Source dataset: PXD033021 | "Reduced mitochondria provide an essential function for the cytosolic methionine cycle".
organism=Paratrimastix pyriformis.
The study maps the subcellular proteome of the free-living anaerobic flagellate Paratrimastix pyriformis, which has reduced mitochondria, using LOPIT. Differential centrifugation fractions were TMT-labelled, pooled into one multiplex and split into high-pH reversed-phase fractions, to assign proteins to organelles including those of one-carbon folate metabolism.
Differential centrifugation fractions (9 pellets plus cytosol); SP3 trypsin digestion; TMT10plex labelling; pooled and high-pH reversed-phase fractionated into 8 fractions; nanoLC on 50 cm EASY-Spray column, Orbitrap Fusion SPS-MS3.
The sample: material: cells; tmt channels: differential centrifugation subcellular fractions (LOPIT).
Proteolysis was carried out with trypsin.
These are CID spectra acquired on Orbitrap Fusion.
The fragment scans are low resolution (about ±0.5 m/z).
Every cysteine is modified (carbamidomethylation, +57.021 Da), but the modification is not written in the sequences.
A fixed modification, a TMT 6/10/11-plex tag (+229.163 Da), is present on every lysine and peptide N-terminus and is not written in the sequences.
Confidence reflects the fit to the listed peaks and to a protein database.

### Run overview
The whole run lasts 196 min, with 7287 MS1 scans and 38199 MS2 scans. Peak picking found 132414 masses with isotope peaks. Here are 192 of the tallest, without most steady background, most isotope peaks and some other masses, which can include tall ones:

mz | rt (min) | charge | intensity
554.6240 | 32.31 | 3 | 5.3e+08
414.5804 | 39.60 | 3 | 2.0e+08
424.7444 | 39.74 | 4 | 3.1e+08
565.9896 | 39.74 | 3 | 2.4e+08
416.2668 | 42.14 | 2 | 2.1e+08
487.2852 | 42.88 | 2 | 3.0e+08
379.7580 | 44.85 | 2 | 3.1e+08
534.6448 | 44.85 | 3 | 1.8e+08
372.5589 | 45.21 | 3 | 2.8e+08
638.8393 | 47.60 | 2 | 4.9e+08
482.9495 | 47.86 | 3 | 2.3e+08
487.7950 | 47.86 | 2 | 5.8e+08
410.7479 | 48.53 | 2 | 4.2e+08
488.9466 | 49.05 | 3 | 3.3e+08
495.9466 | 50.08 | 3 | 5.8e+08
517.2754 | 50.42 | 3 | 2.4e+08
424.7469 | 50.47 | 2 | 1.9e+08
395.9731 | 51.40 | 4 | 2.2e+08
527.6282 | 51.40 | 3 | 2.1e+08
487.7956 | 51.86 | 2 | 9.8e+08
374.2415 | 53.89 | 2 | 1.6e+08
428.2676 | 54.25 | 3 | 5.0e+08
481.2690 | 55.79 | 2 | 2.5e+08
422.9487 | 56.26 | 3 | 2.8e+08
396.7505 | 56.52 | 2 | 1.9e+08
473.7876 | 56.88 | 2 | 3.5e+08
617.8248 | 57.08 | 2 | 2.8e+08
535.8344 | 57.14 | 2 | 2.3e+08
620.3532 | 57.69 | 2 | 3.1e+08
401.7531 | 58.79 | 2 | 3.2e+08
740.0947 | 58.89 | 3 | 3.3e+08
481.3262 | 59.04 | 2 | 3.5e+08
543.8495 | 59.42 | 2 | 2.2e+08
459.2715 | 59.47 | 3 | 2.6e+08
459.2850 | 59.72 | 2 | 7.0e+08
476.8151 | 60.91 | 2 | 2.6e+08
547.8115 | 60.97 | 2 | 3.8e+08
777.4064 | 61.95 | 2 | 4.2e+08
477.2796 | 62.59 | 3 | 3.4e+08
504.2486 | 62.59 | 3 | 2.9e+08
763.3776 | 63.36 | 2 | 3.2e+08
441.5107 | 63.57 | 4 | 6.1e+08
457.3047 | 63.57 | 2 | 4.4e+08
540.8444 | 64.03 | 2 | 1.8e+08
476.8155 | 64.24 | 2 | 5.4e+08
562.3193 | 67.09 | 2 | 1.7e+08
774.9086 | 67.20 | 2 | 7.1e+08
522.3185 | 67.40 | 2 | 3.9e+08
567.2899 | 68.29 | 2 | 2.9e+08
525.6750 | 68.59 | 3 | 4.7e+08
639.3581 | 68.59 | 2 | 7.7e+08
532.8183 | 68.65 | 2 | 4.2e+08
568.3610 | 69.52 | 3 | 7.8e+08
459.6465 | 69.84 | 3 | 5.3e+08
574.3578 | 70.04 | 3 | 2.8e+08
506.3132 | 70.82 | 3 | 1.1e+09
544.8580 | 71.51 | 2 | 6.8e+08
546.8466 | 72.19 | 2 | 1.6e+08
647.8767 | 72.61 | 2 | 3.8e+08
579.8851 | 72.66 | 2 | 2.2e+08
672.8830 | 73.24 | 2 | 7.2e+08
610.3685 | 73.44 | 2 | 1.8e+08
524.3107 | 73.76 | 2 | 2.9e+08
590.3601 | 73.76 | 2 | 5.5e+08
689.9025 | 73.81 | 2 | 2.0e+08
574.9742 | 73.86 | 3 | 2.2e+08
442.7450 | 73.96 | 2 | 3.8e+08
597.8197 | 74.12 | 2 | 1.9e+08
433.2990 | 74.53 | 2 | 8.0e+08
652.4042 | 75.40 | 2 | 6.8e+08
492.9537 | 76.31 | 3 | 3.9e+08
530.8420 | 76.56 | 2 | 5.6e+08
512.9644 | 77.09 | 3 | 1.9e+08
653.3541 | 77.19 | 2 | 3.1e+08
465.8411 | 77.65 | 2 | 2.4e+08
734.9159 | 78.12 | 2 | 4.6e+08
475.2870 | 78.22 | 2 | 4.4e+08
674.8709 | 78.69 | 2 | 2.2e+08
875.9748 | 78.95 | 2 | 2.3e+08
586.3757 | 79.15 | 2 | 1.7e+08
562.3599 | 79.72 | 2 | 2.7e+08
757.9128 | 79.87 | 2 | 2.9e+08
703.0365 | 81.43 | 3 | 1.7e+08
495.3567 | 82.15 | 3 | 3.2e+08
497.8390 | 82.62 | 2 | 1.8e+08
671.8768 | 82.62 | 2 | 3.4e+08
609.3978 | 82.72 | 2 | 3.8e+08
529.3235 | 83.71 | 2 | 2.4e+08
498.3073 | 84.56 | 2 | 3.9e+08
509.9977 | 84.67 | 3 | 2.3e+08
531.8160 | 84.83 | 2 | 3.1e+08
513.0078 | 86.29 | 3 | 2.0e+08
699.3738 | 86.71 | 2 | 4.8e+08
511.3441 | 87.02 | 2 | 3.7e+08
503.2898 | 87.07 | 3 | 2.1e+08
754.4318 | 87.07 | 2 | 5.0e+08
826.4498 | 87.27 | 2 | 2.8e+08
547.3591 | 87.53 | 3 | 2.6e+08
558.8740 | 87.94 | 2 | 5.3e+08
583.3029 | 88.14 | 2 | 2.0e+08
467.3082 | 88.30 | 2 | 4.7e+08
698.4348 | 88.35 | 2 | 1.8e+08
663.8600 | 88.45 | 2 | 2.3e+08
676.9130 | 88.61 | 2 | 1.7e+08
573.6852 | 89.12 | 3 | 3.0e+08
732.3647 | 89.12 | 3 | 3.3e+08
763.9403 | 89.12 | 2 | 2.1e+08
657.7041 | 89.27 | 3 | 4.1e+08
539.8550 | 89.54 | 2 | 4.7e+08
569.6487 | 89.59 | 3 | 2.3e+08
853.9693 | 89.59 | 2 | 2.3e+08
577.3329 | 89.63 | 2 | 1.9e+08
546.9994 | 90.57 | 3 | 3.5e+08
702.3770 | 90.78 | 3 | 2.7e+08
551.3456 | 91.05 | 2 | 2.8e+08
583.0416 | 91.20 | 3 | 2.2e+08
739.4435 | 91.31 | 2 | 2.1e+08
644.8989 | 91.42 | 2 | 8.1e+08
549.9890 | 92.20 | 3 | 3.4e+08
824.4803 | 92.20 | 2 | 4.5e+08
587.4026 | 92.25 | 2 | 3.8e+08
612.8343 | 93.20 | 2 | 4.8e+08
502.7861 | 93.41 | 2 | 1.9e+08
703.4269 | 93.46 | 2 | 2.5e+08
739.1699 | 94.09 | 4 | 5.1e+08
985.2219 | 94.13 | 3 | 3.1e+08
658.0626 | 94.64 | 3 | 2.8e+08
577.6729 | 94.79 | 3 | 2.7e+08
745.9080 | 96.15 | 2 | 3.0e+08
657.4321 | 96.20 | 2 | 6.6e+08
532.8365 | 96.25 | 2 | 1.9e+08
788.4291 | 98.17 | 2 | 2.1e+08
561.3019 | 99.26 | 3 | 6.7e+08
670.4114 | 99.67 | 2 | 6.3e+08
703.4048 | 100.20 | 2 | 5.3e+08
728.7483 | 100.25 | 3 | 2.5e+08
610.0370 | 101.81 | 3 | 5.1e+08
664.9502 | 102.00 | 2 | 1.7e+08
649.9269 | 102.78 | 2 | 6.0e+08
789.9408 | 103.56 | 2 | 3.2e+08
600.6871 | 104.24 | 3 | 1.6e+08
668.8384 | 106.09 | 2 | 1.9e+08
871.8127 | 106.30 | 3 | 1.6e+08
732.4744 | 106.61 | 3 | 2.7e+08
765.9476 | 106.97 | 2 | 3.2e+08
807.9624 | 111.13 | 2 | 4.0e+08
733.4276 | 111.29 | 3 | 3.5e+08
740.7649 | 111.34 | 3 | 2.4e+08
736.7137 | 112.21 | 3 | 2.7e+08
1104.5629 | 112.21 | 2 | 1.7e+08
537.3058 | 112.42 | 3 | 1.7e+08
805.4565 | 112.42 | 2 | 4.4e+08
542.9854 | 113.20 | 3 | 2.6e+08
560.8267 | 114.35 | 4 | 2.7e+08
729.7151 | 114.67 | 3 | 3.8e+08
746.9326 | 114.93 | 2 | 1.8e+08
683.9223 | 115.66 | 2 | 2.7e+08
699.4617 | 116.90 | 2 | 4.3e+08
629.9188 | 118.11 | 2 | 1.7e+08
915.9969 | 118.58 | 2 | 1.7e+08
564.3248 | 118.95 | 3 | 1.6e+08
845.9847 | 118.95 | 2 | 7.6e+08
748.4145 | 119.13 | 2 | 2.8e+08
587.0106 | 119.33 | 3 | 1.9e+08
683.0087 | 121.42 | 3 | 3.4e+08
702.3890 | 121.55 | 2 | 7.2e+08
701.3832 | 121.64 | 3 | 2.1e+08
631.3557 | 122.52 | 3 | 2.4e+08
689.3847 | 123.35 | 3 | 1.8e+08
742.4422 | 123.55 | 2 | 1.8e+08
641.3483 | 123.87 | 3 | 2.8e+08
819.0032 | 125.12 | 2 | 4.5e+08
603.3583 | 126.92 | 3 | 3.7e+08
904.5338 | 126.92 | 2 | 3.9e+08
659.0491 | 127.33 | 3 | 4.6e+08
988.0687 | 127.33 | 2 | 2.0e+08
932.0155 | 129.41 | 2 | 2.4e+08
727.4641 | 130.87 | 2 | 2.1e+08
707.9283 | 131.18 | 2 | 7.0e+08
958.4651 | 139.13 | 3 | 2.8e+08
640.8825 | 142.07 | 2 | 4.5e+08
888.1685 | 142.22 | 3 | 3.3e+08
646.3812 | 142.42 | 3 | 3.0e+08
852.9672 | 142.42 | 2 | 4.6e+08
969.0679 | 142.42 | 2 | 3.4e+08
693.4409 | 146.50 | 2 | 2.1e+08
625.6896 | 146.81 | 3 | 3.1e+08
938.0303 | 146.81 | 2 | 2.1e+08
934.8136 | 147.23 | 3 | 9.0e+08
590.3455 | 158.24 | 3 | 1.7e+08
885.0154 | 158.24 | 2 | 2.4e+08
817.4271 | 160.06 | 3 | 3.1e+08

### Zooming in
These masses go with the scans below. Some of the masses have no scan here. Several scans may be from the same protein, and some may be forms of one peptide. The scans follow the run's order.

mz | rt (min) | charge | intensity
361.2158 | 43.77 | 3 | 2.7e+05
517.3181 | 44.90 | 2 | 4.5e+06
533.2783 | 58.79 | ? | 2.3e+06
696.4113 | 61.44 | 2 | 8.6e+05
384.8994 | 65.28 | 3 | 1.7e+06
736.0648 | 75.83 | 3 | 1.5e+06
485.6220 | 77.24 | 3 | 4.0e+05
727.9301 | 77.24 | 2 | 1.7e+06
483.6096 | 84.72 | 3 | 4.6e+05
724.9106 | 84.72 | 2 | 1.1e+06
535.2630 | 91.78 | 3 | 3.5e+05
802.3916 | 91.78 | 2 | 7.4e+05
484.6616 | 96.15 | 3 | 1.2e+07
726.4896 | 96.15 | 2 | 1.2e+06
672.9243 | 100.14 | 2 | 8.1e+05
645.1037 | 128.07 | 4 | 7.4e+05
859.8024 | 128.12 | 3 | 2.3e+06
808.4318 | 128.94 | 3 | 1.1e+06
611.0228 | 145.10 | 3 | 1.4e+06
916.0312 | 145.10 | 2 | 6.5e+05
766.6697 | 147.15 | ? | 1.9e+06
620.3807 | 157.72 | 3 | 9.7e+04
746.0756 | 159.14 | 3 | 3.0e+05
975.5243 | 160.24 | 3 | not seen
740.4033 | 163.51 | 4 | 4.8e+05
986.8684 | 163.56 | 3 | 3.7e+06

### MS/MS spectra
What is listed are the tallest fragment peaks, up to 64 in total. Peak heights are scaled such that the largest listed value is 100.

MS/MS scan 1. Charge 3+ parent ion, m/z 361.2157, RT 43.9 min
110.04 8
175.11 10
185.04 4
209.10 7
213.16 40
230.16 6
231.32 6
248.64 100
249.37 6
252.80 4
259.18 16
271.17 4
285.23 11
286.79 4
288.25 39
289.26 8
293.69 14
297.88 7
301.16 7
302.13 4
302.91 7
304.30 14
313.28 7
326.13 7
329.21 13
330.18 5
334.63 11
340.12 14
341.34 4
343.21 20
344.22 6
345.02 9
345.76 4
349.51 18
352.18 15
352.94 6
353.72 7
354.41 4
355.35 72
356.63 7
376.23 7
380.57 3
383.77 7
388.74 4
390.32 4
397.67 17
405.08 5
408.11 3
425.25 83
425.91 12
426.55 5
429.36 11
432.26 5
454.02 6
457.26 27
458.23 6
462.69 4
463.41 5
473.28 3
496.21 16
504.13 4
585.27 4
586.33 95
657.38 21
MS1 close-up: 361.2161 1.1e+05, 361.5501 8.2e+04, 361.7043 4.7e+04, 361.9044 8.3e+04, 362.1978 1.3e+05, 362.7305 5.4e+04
Explained peaks:
- y1, 175.11
- y2, 288.25
- y3, 425.25
- y3++, 213.16
- y4, 496.21
- y4++, 248.64
- y5++, 313.28
- b1, 343.21
- b2, 457.26
- b3, 586.33
- b3++, 293.69
- b4, 657.38
- b4++, 329.21
- b5++, 397.67
- y2-NH3, 271.17
- y5-H2O++, 304.30
- a2, 429.36
- precursor-H2O+++, 355.35
- imm. H, 110.04
- b2 iso1, 458.23
Top hit: LNEAHLR
ID confidence: secure, 99%
Protein: Ribonuclease CAF1 (PAPYR_2683, A0ABQ8UNU5)

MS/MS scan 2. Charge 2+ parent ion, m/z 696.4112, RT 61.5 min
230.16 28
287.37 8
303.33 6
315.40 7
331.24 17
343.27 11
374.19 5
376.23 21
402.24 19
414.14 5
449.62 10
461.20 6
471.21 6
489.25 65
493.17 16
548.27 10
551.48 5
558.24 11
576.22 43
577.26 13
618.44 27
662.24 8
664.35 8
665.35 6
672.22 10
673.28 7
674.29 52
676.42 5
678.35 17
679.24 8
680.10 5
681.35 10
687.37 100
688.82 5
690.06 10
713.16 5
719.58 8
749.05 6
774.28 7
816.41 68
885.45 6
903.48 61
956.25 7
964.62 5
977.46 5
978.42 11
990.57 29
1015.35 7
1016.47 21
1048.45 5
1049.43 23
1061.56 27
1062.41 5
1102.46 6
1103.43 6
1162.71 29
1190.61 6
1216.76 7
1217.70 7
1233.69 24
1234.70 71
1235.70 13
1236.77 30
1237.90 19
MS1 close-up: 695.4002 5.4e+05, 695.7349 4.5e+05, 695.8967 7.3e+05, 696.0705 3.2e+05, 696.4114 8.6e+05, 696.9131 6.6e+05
Explained peaks:
- y1, 376.23
- y3, 618.44
- y5, 816.41
- y6, 903.48
- y7, 990.57
- y8, 1061.56
- b1, 331.24
- b2, 402.24
- b4, 576.22
- b6, 774.28
- b8, 1016.47
- b3-H2O, 471.21
- b4-H2O, 558.24
- a1, 303.33
- a2, 374.19
- a3, 461.20
- a4, 548.27
- b3 or y2, 489.25
- precursor-H2O++, 687.37
- b4 iso1, 577.26
- y8 iso1, 1062.41
Top hit: TASSPTELK
ID confidence: secure, 99%
Protein: Calponin-homology (CH) domain-containing protein (PAPYR_3192, A0ABQ8UUY8)

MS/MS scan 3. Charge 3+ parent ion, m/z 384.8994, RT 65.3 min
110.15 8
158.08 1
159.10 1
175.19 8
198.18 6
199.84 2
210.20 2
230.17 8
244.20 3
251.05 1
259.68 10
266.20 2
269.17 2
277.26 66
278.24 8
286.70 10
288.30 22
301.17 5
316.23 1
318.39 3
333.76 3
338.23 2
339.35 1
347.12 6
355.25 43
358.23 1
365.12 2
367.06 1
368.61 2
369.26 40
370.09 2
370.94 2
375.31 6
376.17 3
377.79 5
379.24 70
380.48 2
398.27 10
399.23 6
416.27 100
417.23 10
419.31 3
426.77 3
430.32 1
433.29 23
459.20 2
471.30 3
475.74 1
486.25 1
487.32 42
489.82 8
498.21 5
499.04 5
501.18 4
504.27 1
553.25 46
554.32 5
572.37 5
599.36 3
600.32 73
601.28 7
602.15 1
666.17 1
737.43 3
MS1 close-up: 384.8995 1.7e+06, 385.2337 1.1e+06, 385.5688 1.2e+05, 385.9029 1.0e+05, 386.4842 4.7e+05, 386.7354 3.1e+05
Explained peaks:
- y1, 175.19
- y2, 288.30
- y3, 416.27
- y4, 553.25
- y4++, 277.26
- y5++, 333.76
- y6++, 426.77
- b1, 301.17
- b2, 487.32
- b3, 600.32
- b4, 737.43
- b4++, 369.26
- b5++, 433.29
- b6++, 489.82
- y3-H2O, 398.27
- a3, 572.37
- precursor-H2O+++, 379.24
- imm. H, 110.15
- y3 iso1, 417.23
- y4 iso1, 554.32
- b3 iso1, 601.28
Top hit: AWLHQLR
ID confidence: secure, 99%
Protein: Calponin-homology (CH) domain-containing protein (PAPYR_3192, A0ABQ8UUY8)

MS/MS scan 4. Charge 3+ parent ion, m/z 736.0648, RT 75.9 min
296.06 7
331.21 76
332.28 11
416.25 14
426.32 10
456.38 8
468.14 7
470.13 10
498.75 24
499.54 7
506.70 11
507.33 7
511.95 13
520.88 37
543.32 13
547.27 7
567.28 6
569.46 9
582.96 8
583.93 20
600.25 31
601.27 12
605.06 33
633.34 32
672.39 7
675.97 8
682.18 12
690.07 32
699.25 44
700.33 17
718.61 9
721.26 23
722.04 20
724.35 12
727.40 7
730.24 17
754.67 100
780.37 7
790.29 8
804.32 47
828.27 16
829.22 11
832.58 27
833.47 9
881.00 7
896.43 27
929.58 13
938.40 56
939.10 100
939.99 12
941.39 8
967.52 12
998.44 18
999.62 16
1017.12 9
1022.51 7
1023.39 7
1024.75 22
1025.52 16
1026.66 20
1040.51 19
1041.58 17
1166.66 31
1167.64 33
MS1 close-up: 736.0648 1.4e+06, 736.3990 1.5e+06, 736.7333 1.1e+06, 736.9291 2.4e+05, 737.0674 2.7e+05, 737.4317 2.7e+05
Explained peaks:
- y3, 331.21
- y5, 543.32
- y6, 600.25
- y7, 699.25
- y8, 828.27
- y9, 941.39
- y10, 998.44
- y12, 1166.66
- y12++, 583.93
- y19++, 896.43
- b2, 416.25
- b8++, 470.13
- b9, 1040.51
- b9++, 520.88
- b10++, 569.46
- b11++, 605.06
- b12++, 633.34
- b13++, 690.07
- b14++, 754.67
- b15++, 804.32
- b16++, 832.58
- b17++, 881.00
- b18++, 938.40
- b6-NH3, 780.37
- b9-H2O, 1022.51
- b18-H2O++, 929.58
- precursor-H2O+++, 730.24
- y6 iso1, 601.27
- y7 iso1, 700.33
- y8 iso1, 829.22
Top hit: ADRPAGAATPAGLEVGPDGVR
ID confidence: secure, 99%
Protein: Uncharacterized protein (PAPYR_5618, A0ABQ8UMT8)

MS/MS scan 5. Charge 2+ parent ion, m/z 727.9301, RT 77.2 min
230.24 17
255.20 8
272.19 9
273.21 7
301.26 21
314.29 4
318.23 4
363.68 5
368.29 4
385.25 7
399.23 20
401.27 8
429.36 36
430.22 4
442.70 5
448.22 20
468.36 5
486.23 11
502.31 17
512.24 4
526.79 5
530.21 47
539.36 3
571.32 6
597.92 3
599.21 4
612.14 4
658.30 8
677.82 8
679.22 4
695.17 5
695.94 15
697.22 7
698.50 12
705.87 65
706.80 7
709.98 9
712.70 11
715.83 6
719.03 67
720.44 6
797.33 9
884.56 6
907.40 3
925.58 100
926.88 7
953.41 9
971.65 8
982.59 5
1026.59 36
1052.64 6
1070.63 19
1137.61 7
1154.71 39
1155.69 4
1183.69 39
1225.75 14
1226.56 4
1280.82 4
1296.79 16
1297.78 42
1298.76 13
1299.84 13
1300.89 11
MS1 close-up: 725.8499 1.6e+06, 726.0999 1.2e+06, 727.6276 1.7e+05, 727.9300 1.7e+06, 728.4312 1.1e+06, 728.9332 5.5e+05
Explained peaks:
- y2, 272.19
- y3, 385.25
- y5, 571.32
- y6, 658.30
- y9, 925.58
- y10, 1026.59
- y11, 1154.71
- b1, 301.26
- b2, 429.36
- b3, 530.21
- b7, 884.56
- b8, 971.65
- b9, 1070.63
- b10, 1183.69
- b11, 1280.82
- y2-NH3, 255.20
- y3-NH3, 368.29
- y11-NH3, 1137.61
- b3-H2O, 512.24
- b9-H2O, 1052.64
- a2, 401.27
- a3, 502.31
- a5, 698.50
- precursor-H2O++, 719.03
- b2 iso1, 430.22
Top hit: AQTPVASSVLPR
ID confidence: secure, 99%
Protein: Calponin-homology (CH) domain-containing protein (PAPYR_3192, A0ABQ8UUY8)

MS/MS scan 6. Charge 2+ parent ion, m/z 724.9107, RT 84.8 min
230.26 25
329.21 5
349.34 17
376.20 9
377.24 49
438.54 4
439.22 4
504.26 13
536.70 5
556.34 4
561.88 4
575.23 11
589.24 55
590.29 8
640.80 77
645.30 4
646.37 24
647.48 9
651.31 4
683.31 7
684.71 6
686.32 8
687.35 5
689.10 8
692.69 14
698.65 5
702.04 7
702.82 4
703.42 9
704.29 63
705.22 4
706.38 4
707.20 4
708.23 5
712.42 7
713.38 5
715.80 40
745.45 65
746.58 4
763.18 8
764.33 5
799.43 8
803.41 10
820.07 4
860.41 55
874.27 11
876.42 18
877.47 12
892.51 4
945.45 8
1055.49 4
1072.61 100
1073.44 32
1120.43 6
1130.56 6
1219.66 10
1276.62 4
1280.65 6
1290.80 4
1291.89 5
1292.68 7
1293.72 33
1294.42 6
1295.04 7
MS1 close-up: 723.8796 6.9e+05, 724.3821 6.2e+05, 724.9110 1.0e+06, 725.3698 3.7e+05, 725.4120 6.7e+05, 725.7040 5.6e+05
Explained peaks:
- y1, 376.20
- y2, 504.26
- y3, 575.23
- y4, 646.37
- y5, 745.45
- y6, 860.41
- y8, 1072.61
- y8++, 536.70
- b1, 377.24
- b3, 589.24
- b4, 704.29
- b5, 803.41
- b6, 874.27
- b7, 945.45
- b4-H2O, 686.32
- precursor-H2O++, 715.80
- b3 iso1, 590.29
- y4 iso1, 647.48
- b4 iso1, 705.22
- y5 iso1, 746.58
Top hit: FPDDVAAQK
ID confidence: secure, 99%
Protein: Uncharacterized protein (PAPYR_3305, A0ABQ8UM96)

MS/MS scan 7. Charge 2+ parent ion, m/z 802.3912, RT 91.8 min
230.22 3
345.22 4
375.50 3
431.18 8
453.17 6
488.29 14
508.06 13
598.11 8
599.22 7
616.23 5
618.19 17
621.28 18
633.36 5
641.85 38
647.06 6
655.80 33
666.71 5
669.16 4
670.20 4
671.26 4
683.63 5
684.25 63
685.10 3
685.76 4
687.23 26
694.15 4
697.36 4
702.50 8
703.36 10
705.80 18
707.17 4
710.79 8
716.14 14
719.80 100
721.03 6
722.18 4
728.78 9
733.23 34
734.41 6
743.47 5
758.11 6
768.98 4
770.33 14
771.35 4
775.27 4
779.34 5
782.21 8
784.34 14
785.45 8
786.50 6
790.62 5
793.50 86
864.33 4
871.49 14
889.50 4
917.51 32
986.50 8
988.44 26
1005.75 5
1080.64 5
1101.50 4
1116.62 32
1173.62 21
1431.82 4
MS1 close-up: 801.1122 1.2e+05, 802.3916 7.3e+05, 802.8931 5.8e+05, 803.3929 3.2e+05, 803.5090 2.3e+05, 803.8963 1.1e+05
Explained peaks:
- y4, 431.18
- y5, 488.29
- y6, 616.23
- y7, 687.23
- y9, 871.49
- y10, 986.50
- y11, 1101.50
- b4, 618.19
- b5, 733.23
- b7, 917.51
- b8, 988.44
- b9, 1116.62
- b10, 1173.62
- b11++, 655.80
- b12++, 684.25
- b13++, 719.80
- a7, 889.50
- precursor-H2O++, 793.50
- b5 iso1, 734.41
Top hit: AAMDDAIAQGHGAF
ID confidence: secure, 99%
Protein: Mast cell surface antigen-1 (PAPYR_2747, A0ABQ8UVW8)

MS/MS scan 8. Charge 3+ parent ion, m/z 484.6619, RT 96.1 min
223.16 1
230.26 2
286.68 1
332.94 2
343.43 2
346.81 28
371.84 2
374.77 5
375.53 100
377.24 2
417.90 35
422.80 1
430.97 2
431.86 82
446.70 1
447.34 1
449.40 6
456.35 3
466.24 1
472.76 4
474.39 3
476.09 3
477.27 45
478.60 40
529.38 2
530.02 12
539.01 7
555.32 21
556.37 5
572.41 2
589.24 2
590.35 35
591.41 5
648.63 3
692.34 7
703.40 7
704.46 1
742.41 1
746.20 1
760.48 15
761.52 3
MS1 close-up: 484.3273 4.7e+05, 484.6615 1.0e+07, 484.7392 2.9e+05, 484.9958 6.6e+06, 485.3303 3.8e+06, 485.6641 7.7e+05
Explained peaks:
- y2, 477.27
- y3, 590.35
- y4, 703.40
- y5, 760.48
- y6++, 449.40
- b2, 456.35
- b4, 692.34
- b4++, 346.81
- b5++, 375.53
- b6++, 431.86
- b8++, 539.01
- y3-H2O, 572.41
- b8-H2O++, 530.02
- b3 or y8++, 555.32
- precursor-H2O+++, 478.60
- y3 iso1, 591.41
- y4 iso1, 704.46
- y5 iso1, 761.52
Top hit: ILVHGLLTK
ID confidence: secure, 99%
Protein: Mast cell surface antigen-1 (PAPYR_2747, A0ABQ8UVW8)

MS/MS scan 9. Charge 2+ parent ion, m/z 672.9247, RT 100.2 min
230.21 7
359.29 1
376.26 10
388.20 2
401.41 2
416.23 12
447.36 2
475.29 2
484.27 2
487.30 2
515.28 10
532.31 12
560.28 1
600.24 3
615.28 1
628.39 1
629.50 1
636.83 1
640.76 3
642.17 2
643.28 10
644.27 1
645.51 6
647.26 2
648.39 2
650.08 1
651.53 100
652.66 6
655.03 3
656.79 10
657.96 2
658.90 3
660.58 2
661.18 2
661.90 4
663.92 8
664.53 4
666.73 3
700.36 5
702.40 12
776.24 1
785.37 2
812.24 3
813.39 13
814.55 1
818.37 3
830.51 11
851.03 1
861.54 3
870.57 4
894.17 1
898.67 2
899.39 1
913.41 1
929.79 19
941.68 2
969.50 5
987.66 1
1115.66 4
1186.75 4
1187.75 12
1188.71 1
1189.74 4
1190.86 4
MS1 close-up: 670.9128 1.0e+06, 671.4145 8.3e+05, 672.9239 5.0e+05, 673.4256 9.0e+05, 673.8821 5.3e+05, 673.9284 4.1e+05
Explained peaks:
- y1, 376.26
- y2, 475.29
- y3, 532.31
- y4, 645.51
- y5, 702.40
- y6, 830.51
- b1, 416.23
- b2, 515.28
- b3, 643.28
- b4, 700.36
- b5, 813.39
- b6, 870.57
- b7, 969.50
- a1, 388.20
- a5, 785.37
- precursor-H2O++, 663.92
- b3 iso1, 644.27
- b5 iso1, 814.55
Top hit: WVQGLGVK
ID confidence: secure, 99%
Protein: Calponin-homology (CH) domain-containing protein (PAPYR_3192, A0ABQ8UUY8)

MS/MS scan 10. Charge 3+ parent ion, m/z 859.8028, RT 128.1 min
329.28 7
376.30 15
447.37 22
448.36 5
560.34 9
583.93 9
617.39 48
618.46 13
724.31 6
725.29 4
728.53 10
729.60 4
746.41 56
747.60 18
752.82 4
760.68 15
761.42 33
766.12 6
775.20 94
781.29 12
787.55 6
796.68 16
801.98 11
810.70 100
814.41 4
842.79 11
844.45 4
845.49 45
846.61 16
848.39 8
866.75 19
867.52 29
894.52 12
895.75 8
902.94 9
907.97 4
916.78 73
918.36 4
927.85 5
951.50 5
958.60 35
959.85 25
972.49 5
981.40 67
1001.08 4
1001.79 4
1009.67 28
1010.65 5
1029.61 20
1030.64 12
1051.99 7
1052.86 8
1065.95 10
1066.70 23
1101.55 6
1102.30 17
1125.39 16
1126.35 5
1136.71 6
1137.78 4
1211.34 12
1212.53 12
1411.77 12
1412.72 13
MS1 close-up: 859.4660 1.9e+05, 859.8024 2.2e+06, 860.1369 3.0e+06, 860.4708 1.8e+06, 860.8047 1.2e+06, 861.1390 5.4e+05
Explained peaks:
- y1, 376.30
- y2, 447.37
- y3, 560.34
- y4, 617.39
- y5, 746.41
- y6, 845.49
- y7, 958.60
- y8, 1029.61
- y9++, 583.93
- y13++, 814.41
- y14++, 842.79
- y18++, 1051.99
- y19++, 1125.39
- b1, 329.28
- b4, 724.31
- b5, 781.29
- b6, 894.52
- b7, 951.50
- b9, 1136.71
- b11, 1411.77
- b12++, 775.20
- b13++, 810.70
- b14++, 866.75
- b15++, 916.78
- b16++, 981.40
- b17++, 1009.67
- b18++, 1065.95
- b19++, 1101.55
- y4 iso1, 618.46
- y5 iso1, 747.60
- y6 iso1, 846.61
- y8 iso1, 1030.64
- b9 iso1, 1137.78
- b11 iso1, 1412.72
Top hit: VFTFGIGGQCDHALVEGLAK
ID confidence: secure, 99%
Protein: Mast cell surface antigen-1 (PAPYR_2747, A0ABQ8UVW8)

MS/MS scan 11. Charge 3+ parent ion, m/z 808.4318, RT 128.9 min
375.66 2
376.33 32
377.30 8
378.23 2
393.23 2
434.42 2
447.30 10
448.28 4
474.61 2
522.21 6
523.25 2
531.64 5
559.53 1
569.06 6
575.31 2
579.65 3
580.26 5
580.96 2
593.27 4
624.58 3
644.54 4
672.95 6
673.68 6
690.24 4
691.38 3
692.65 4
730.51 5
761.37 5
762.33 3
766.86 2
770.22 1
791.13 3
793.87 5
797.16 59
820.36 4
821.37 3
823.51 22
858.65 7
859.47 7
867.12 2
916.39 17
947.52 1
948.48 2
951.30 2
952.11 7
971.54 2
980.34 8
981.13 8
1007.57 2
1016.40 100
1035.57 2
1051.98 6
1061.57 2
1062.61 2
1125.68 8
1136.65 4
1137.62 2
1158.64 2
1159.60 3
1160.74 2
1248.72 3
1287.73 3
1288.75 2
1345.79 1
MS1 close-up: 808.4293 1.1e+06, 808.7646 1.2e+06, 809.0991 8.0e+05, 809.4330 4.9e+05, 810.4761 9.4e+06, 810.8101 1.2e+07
Explained peaks:
- y4, 522.21
- y5, 593.27
- y7, 820.36
- y12, 1287.73
- y12++, 644.54
- y14++, 730.51
- b10, 1136.65
- b17++, 916.39
- b19++, 1016.40
- y5-H2O, 575.31
- y4 iso1, 523.25
- y7 iso1, 821.37
- b10 iso1, 1137.62
- y12 iso1, 1288.75
Top hit: ASVEGPPPATPLDAAQVAEAFR
ID confidence: probable, 90%
Protein: Calponin-homology (CH) domain-containing protein (PAPYR_3192, A0ABQ8UUY8)

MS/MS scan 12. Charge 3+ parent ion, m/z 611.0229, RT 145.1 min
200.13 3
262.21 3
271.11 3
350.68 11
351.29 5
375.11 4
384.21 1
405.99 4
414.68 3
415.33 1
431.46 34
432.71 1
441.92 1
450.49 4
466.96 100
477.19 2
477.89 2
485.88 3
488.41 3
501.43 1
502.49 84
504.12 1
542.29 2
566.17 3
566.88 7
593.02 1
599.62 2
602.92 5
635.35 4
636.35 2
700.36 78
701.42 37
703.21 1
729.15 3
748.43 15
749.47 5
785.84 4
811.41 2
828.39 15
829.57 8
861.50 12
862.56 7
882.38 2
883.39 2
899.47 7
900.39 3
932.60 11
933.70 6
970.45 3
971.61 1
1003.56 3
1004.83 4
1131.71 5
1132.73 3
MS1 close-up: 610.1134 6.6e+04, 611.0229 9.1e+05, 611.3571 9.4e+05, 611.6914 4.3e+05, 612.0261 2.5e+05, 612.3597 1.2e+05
Explained peaks:
- y2, 262.21
- y6, 700.36
- y6++, 350.68
- y7, 828.39
- y7++, 414.68
- y8, 899.47
- y8++, 450.49
- y9, 970.45
- y9++, 485.88
- y10++, 542.29
- b3, 635.35
- b4, 748.43
- b5, 861.50
- b5++, 431.46
- b6, 932.60
- b6++, 466.96
- b7, 1003.56
- b7++, 502.49
- b8, 1131.71
- b3 iso1, 636.35
- y6 iso1, 701.42
- b4 iso1, 749.47
- y7 iso1, 829.57
- b5 iso1, 862.56
- y8 iso1, 900.39
- b6 iso1, 933.70
- y9 iso1, 971.61
- b8 iso1, 1132.73
Top hit: LYEILAAQPDLLSR
ID confidence: secure, 99%
Protein: Uncharacterized protein (PAPYR_3305, A0ABQ8UM96)

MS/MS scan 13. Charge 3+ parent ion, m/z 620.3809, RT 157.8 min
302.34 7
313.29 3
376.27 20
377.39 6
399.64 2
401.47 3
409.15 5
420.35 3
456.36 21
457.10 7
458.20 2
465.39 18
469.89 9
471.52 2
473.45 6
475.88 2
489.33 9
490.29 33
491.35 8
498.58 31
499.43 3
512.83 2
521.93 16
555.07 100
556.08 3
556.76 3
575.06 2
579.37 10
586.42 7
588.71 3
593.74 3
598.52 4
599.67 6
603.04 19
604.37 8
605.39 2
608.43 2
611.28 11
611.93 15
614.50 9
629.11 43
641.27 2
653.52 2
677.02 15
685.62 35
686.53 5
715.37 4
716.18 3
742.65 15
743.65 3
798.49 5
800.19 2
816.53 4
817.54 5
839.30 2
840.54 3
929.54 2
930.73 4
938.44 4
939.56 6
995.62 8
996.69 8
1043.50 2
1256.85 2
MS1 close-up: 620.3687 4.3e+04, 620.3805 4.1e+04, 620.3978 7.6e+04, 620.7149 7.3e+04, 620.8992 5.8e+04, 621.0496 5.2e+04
Explained peaks:
- y1, 376.27
- y2, 490.29
- y3++, 302.34
- y5, 817.54
- y6, 930.73
- y7, 1043.50
- b5, 715.37
- b6, 816.53
- b7, 929.54
- b7++, 465.39
- b8++, 521.93
- b9++, 579.37
- b10, 1256.85
- b10++, 629.11
- b11++, 685.62
- b12++, 742.65
- y3-NH3, 586.42
- b6-H2O, 798.49
- b7-H2O++, 456.36
- precursor-H2O+++, 614.50
- y1 iso1, 377.39
- y2 iso1, 491.35
Top hit: ATLEATILDVLNK
ID confidence: secure, 99%
Protein: Mast cell surface antigen-1 (PAPYR_2747, A0ABQ8UVW8)

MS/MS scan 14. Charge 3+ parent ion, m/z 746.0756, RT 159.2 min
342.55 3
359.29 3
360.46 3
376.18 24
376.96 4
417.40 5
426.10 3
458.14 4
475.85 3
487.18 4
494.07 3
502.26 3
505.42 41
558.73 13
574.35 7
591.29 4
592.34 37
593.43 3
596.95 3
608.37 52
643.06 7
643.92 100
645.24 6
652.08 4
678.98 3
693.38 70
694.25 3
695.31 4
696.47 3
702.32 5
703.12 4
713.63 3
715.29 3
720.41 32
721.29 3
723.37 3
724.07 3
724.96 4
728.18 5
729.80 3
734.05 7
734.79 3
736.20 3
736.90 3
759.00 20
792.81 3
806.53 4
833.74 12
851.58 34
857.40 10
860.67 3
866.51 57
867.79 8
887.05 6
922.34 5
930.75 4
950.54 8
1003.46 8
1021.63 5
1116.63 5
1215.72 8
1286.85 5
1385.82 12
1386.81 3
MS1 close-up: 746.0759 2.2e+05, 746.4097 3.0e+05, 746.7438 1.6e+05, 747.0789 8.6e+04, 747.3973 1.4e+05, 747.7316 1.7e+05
Explained peaks:
- y1, 376.18
- y2, 505.42
- y3, 592.34
- y4, 720.41
- y5, 851.58
- y6, 950.54
- y6++, 475.85
- y7, 1021.63
- b7, 1003.46
- b8, 1116.63
- b8++, 558.73
- b9, 1215.72
- b9++, 608.37
- b10, 1286.85
- b10++, 643.92
- b11, 1385.82
- b11++, 693.38
- b12++, 759.00
- b14++, 866.51
- y1-NH3, 359.29
- y3-H2O, 574.35
- b14-H2O++, 857.40
- y3 iso1, 593.43
- y4 iso1, 721.29
- b11 iso1, 1386.81
Top hit: NGTLLCDLVAVMQSEK
ID confidence: secure, 99%
Protein: Calponin-homology (CH) domain-containing protein (PAPYR_3192, A0ABQ8UUY8)

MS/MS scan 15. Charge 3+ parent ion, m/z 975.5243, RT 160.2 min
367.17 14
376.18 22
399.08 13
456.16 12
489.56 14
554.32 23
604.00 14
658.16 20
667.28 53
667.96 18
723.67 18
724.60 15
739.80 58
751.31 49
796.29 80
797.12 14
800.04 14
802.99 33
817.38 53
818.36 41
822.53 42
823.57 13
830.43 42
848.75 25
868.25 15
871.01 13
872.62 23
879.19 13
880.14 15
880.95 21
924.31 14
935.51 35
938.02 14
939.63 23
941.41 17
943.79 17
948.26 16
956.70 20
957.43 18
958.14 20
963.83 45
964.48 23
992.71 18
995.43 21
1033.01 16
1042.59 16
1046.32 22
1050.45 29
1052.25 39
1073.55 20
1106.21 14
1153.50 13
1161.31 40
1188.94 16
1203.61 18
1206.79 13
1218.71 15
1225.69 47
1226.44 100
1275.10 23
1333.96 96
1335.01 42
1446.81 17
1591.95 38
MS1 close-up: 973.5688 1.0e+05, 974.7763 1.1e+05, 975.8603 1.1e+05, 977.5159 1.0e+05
Explained peaks:
- y1, 376.18
- y2, 489.56
- y4, 751.31
- y5, 822.53
- y6, 935.51
- y7, 1050.45
- y9, 1333.96
- y9++, 667.28
- y10, 1446.81
- y15++, 992.71
- b1, 367.17
- b7, 941.41
- b8, 1042.59
- b12++, 739.80
- b13, 1591.95
- b13++, 796.29
- b15++, 938.02
- b16++, 995.43
- b17++, 1052.25
- b19++, 1161.31
- b21++, 1275.10
- b20++ or y8-H2O, 1218.71
- y5 iso1, 823.57
- y9 iso1, 1335.01
Top hit: HFVLSGATTN[Deamidated]GYLPWDLAFDIK
ID confidence: probable, 90%
Protein: Mast cell surface antigen-1 (PAPYR_2747, A0ABQ8UVW8)

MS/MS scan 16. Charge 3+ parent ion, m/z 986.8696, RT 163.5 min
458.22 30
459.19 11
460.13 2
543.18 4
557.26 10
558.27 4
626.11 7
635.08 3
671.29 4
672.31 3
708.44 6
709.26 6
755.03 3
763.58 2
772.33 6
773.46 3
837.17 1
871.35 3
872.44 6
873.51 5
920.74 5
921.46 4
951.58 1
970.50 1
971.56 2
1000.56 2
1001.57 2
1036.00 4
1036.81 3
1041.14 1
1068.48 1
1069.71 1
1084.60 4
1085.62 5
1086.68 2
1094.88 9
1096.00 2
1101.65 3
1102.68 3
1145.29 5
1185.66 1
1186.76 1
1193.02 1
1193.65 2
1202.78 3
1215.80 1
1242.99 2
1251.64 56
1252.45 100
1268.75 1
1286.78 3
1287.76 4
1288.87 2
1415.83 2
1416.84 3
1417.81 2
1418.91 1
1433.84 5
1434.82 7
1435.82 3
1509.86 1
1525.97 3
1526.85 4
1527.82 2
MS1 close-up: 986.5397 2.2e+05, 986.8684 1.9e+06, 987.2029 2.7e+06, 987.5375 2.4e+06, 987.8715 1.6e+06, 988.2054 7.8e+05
Explained peaks:
- y4, 458.22
- y5, 557.26
- y6, 671.29
- y7, 772.33
- y8, 871.35
- y9, 1000.56
- y14++, 763.58
- b6, 872.44
- b8, 1084.60
- b9, 1185.66
- b10, 1286.78
- b11, 1433.84
- b21++, 1251.64
- b11-H2O, 1415.83
- y4 iso1, 459.19
- y5 iso1, 558.27
- y7 iso1, 773.46
- y9 iso1, 1001.57
Top hit: ELVEGDIVTTFPITLTEVTNVPADR
ID confidence: secure, 99%
Protein: Mast cell surface antigen-1 (PAPYR_2747, A0ABQ8UVW8)

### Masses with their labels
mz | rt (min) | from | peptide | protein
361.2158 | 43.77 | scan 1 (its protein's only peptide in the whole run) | LNEAHLR | Ribonuclease CAF1 (A0ABQ8UNU5) (rests on one peptide)
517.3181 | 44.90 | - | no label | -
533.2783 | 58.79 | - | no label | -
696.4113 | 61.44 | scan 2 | TASSPTELK | Calponin-homology (CH) domain-containing protein (A0ABQ8UUY8)
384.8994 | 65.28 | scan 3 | AWLHQLR | Calponin-homology (CH) domain-containing protein (A0ABQ8UUY8)
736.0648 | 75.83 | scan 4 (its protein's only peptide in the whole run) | ADRPAGAATPAGLEVGPDGVR | Uncharacterized protein (A0ABQ8UMT8) (rests on one peptide)
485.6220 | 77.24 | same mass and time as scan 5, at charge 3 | AQTPVASSVLPR | Calponin-homology (CH) domain-containing protein (A0ABQ8UUY8)
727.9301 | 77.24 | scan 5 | AQTPVASSVLPR | Calponin-homology (CH) domain-containing protein (A0ABQ8UUY8)
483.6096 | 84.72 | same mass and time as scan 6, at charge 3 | FPDDVAAQK | Uncharacterized protein (A0ABQ8UM96)
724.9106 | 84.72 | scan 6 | FPDDVAAQK | Uncharacterized protein (A0ABQ8UM96)
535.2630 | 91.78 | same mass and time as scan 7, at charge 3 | AAMDDAIAQGHGAF | Mast cell surface antigen-1 (A0ABQ8UVW8)
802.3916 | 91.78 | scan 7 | AAMDDAIAQGHGAF | Mast cell surface antigen-1 (A0ABQ8UVW8)
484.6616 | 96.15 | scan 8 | ILVHGLLTK | Mast cell surface antigen-1 (A0ABQ8UVW8)
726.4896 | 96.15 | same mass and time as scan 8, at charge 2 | ILVHGLLTK | Mast cell surface antigen-1 (A0ABQ8UVW8)
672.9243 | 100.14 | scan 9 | WVQGLGVK | Calponin-homology (CH) domain-containing protein (A0ABQ8UUY8)
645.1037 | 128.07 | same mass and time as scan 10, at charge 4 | VFTFGIGGQCDHALVEGLAK | Mast cell surface antigen-1 (A0ABQ8UVW8)
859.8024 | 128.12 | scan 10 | VFTFGIGGQCDHALVEGLAK | Mast cell surface antigen-1 (A0ABQ8UVW8)
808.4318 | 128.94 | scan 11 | ASVEGPPPATPLDAAQVAEAFR | Calponin-homology (CH) domain-containing protein (A0ABQ8UUY8)
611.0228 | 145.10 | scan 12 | LYEILAAQPDLLSR | Uncharacterized protein (A0ABQ8UM96)
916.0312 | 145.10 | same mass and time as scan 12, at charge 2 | LYEILAAQPDLLSR | Uncharacterized protein (A0ABQ8UM96)
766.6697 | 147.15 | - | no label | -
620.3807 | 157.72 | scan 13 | ATLEATILDVLNK | Mast cell surface antigen-1 (A0ABQ8UVW8)
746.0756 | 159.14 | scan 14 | NGTLLCDLVAVMQSEK | Calponin-homology (CH) domain-containing protein (A0ABQ8UUY8)
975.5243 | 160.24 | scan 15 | HFVLSGATTN[Deamidated]GYLPWDLAFDIK | Mast cell surface antigen-1 (A0ABQ8UVW8)
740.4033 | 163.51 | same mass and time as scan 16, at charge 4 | ELVEGDIVTTFPITLTEVTNVPADR | Mast cell surface antigen-1 (A0ABQ8UVW8)
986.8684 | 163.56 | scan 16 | ELVEGDIVTTFPITLTEVTNVPADR | Mast cell surface antigen-1 (A0ABQ8UVW8)

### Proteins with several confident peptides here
- Scans 2, 3, 5, 9, 11 and 14: 6 peptides of Calponin-homology (CH) domain-containing protein (PAPYR_3192, A0ABQ8UUY8). These scans cover residues 211-222, 314-335, 488-494, 768-783, 1168-1176 and 1239-1246 of its 1392 residues.
- Scans 6 and 12: 2 peptides of Uncharacterized protein (PAPYR_3305, A0ABQ8UM96). These scans cover residues 434-442 and 996-1009 of its 1136 residues.
- Scans 7, 8, 10, 13, 15 and 16: 6 peptides of Mast cell surface antigen-1 (PAPYR_2747, A0ABQ8UVW8). These scans cover residues 87-100, 174-198, 210-231, 400-419, 433-445 and 482-490 of its 966 residues.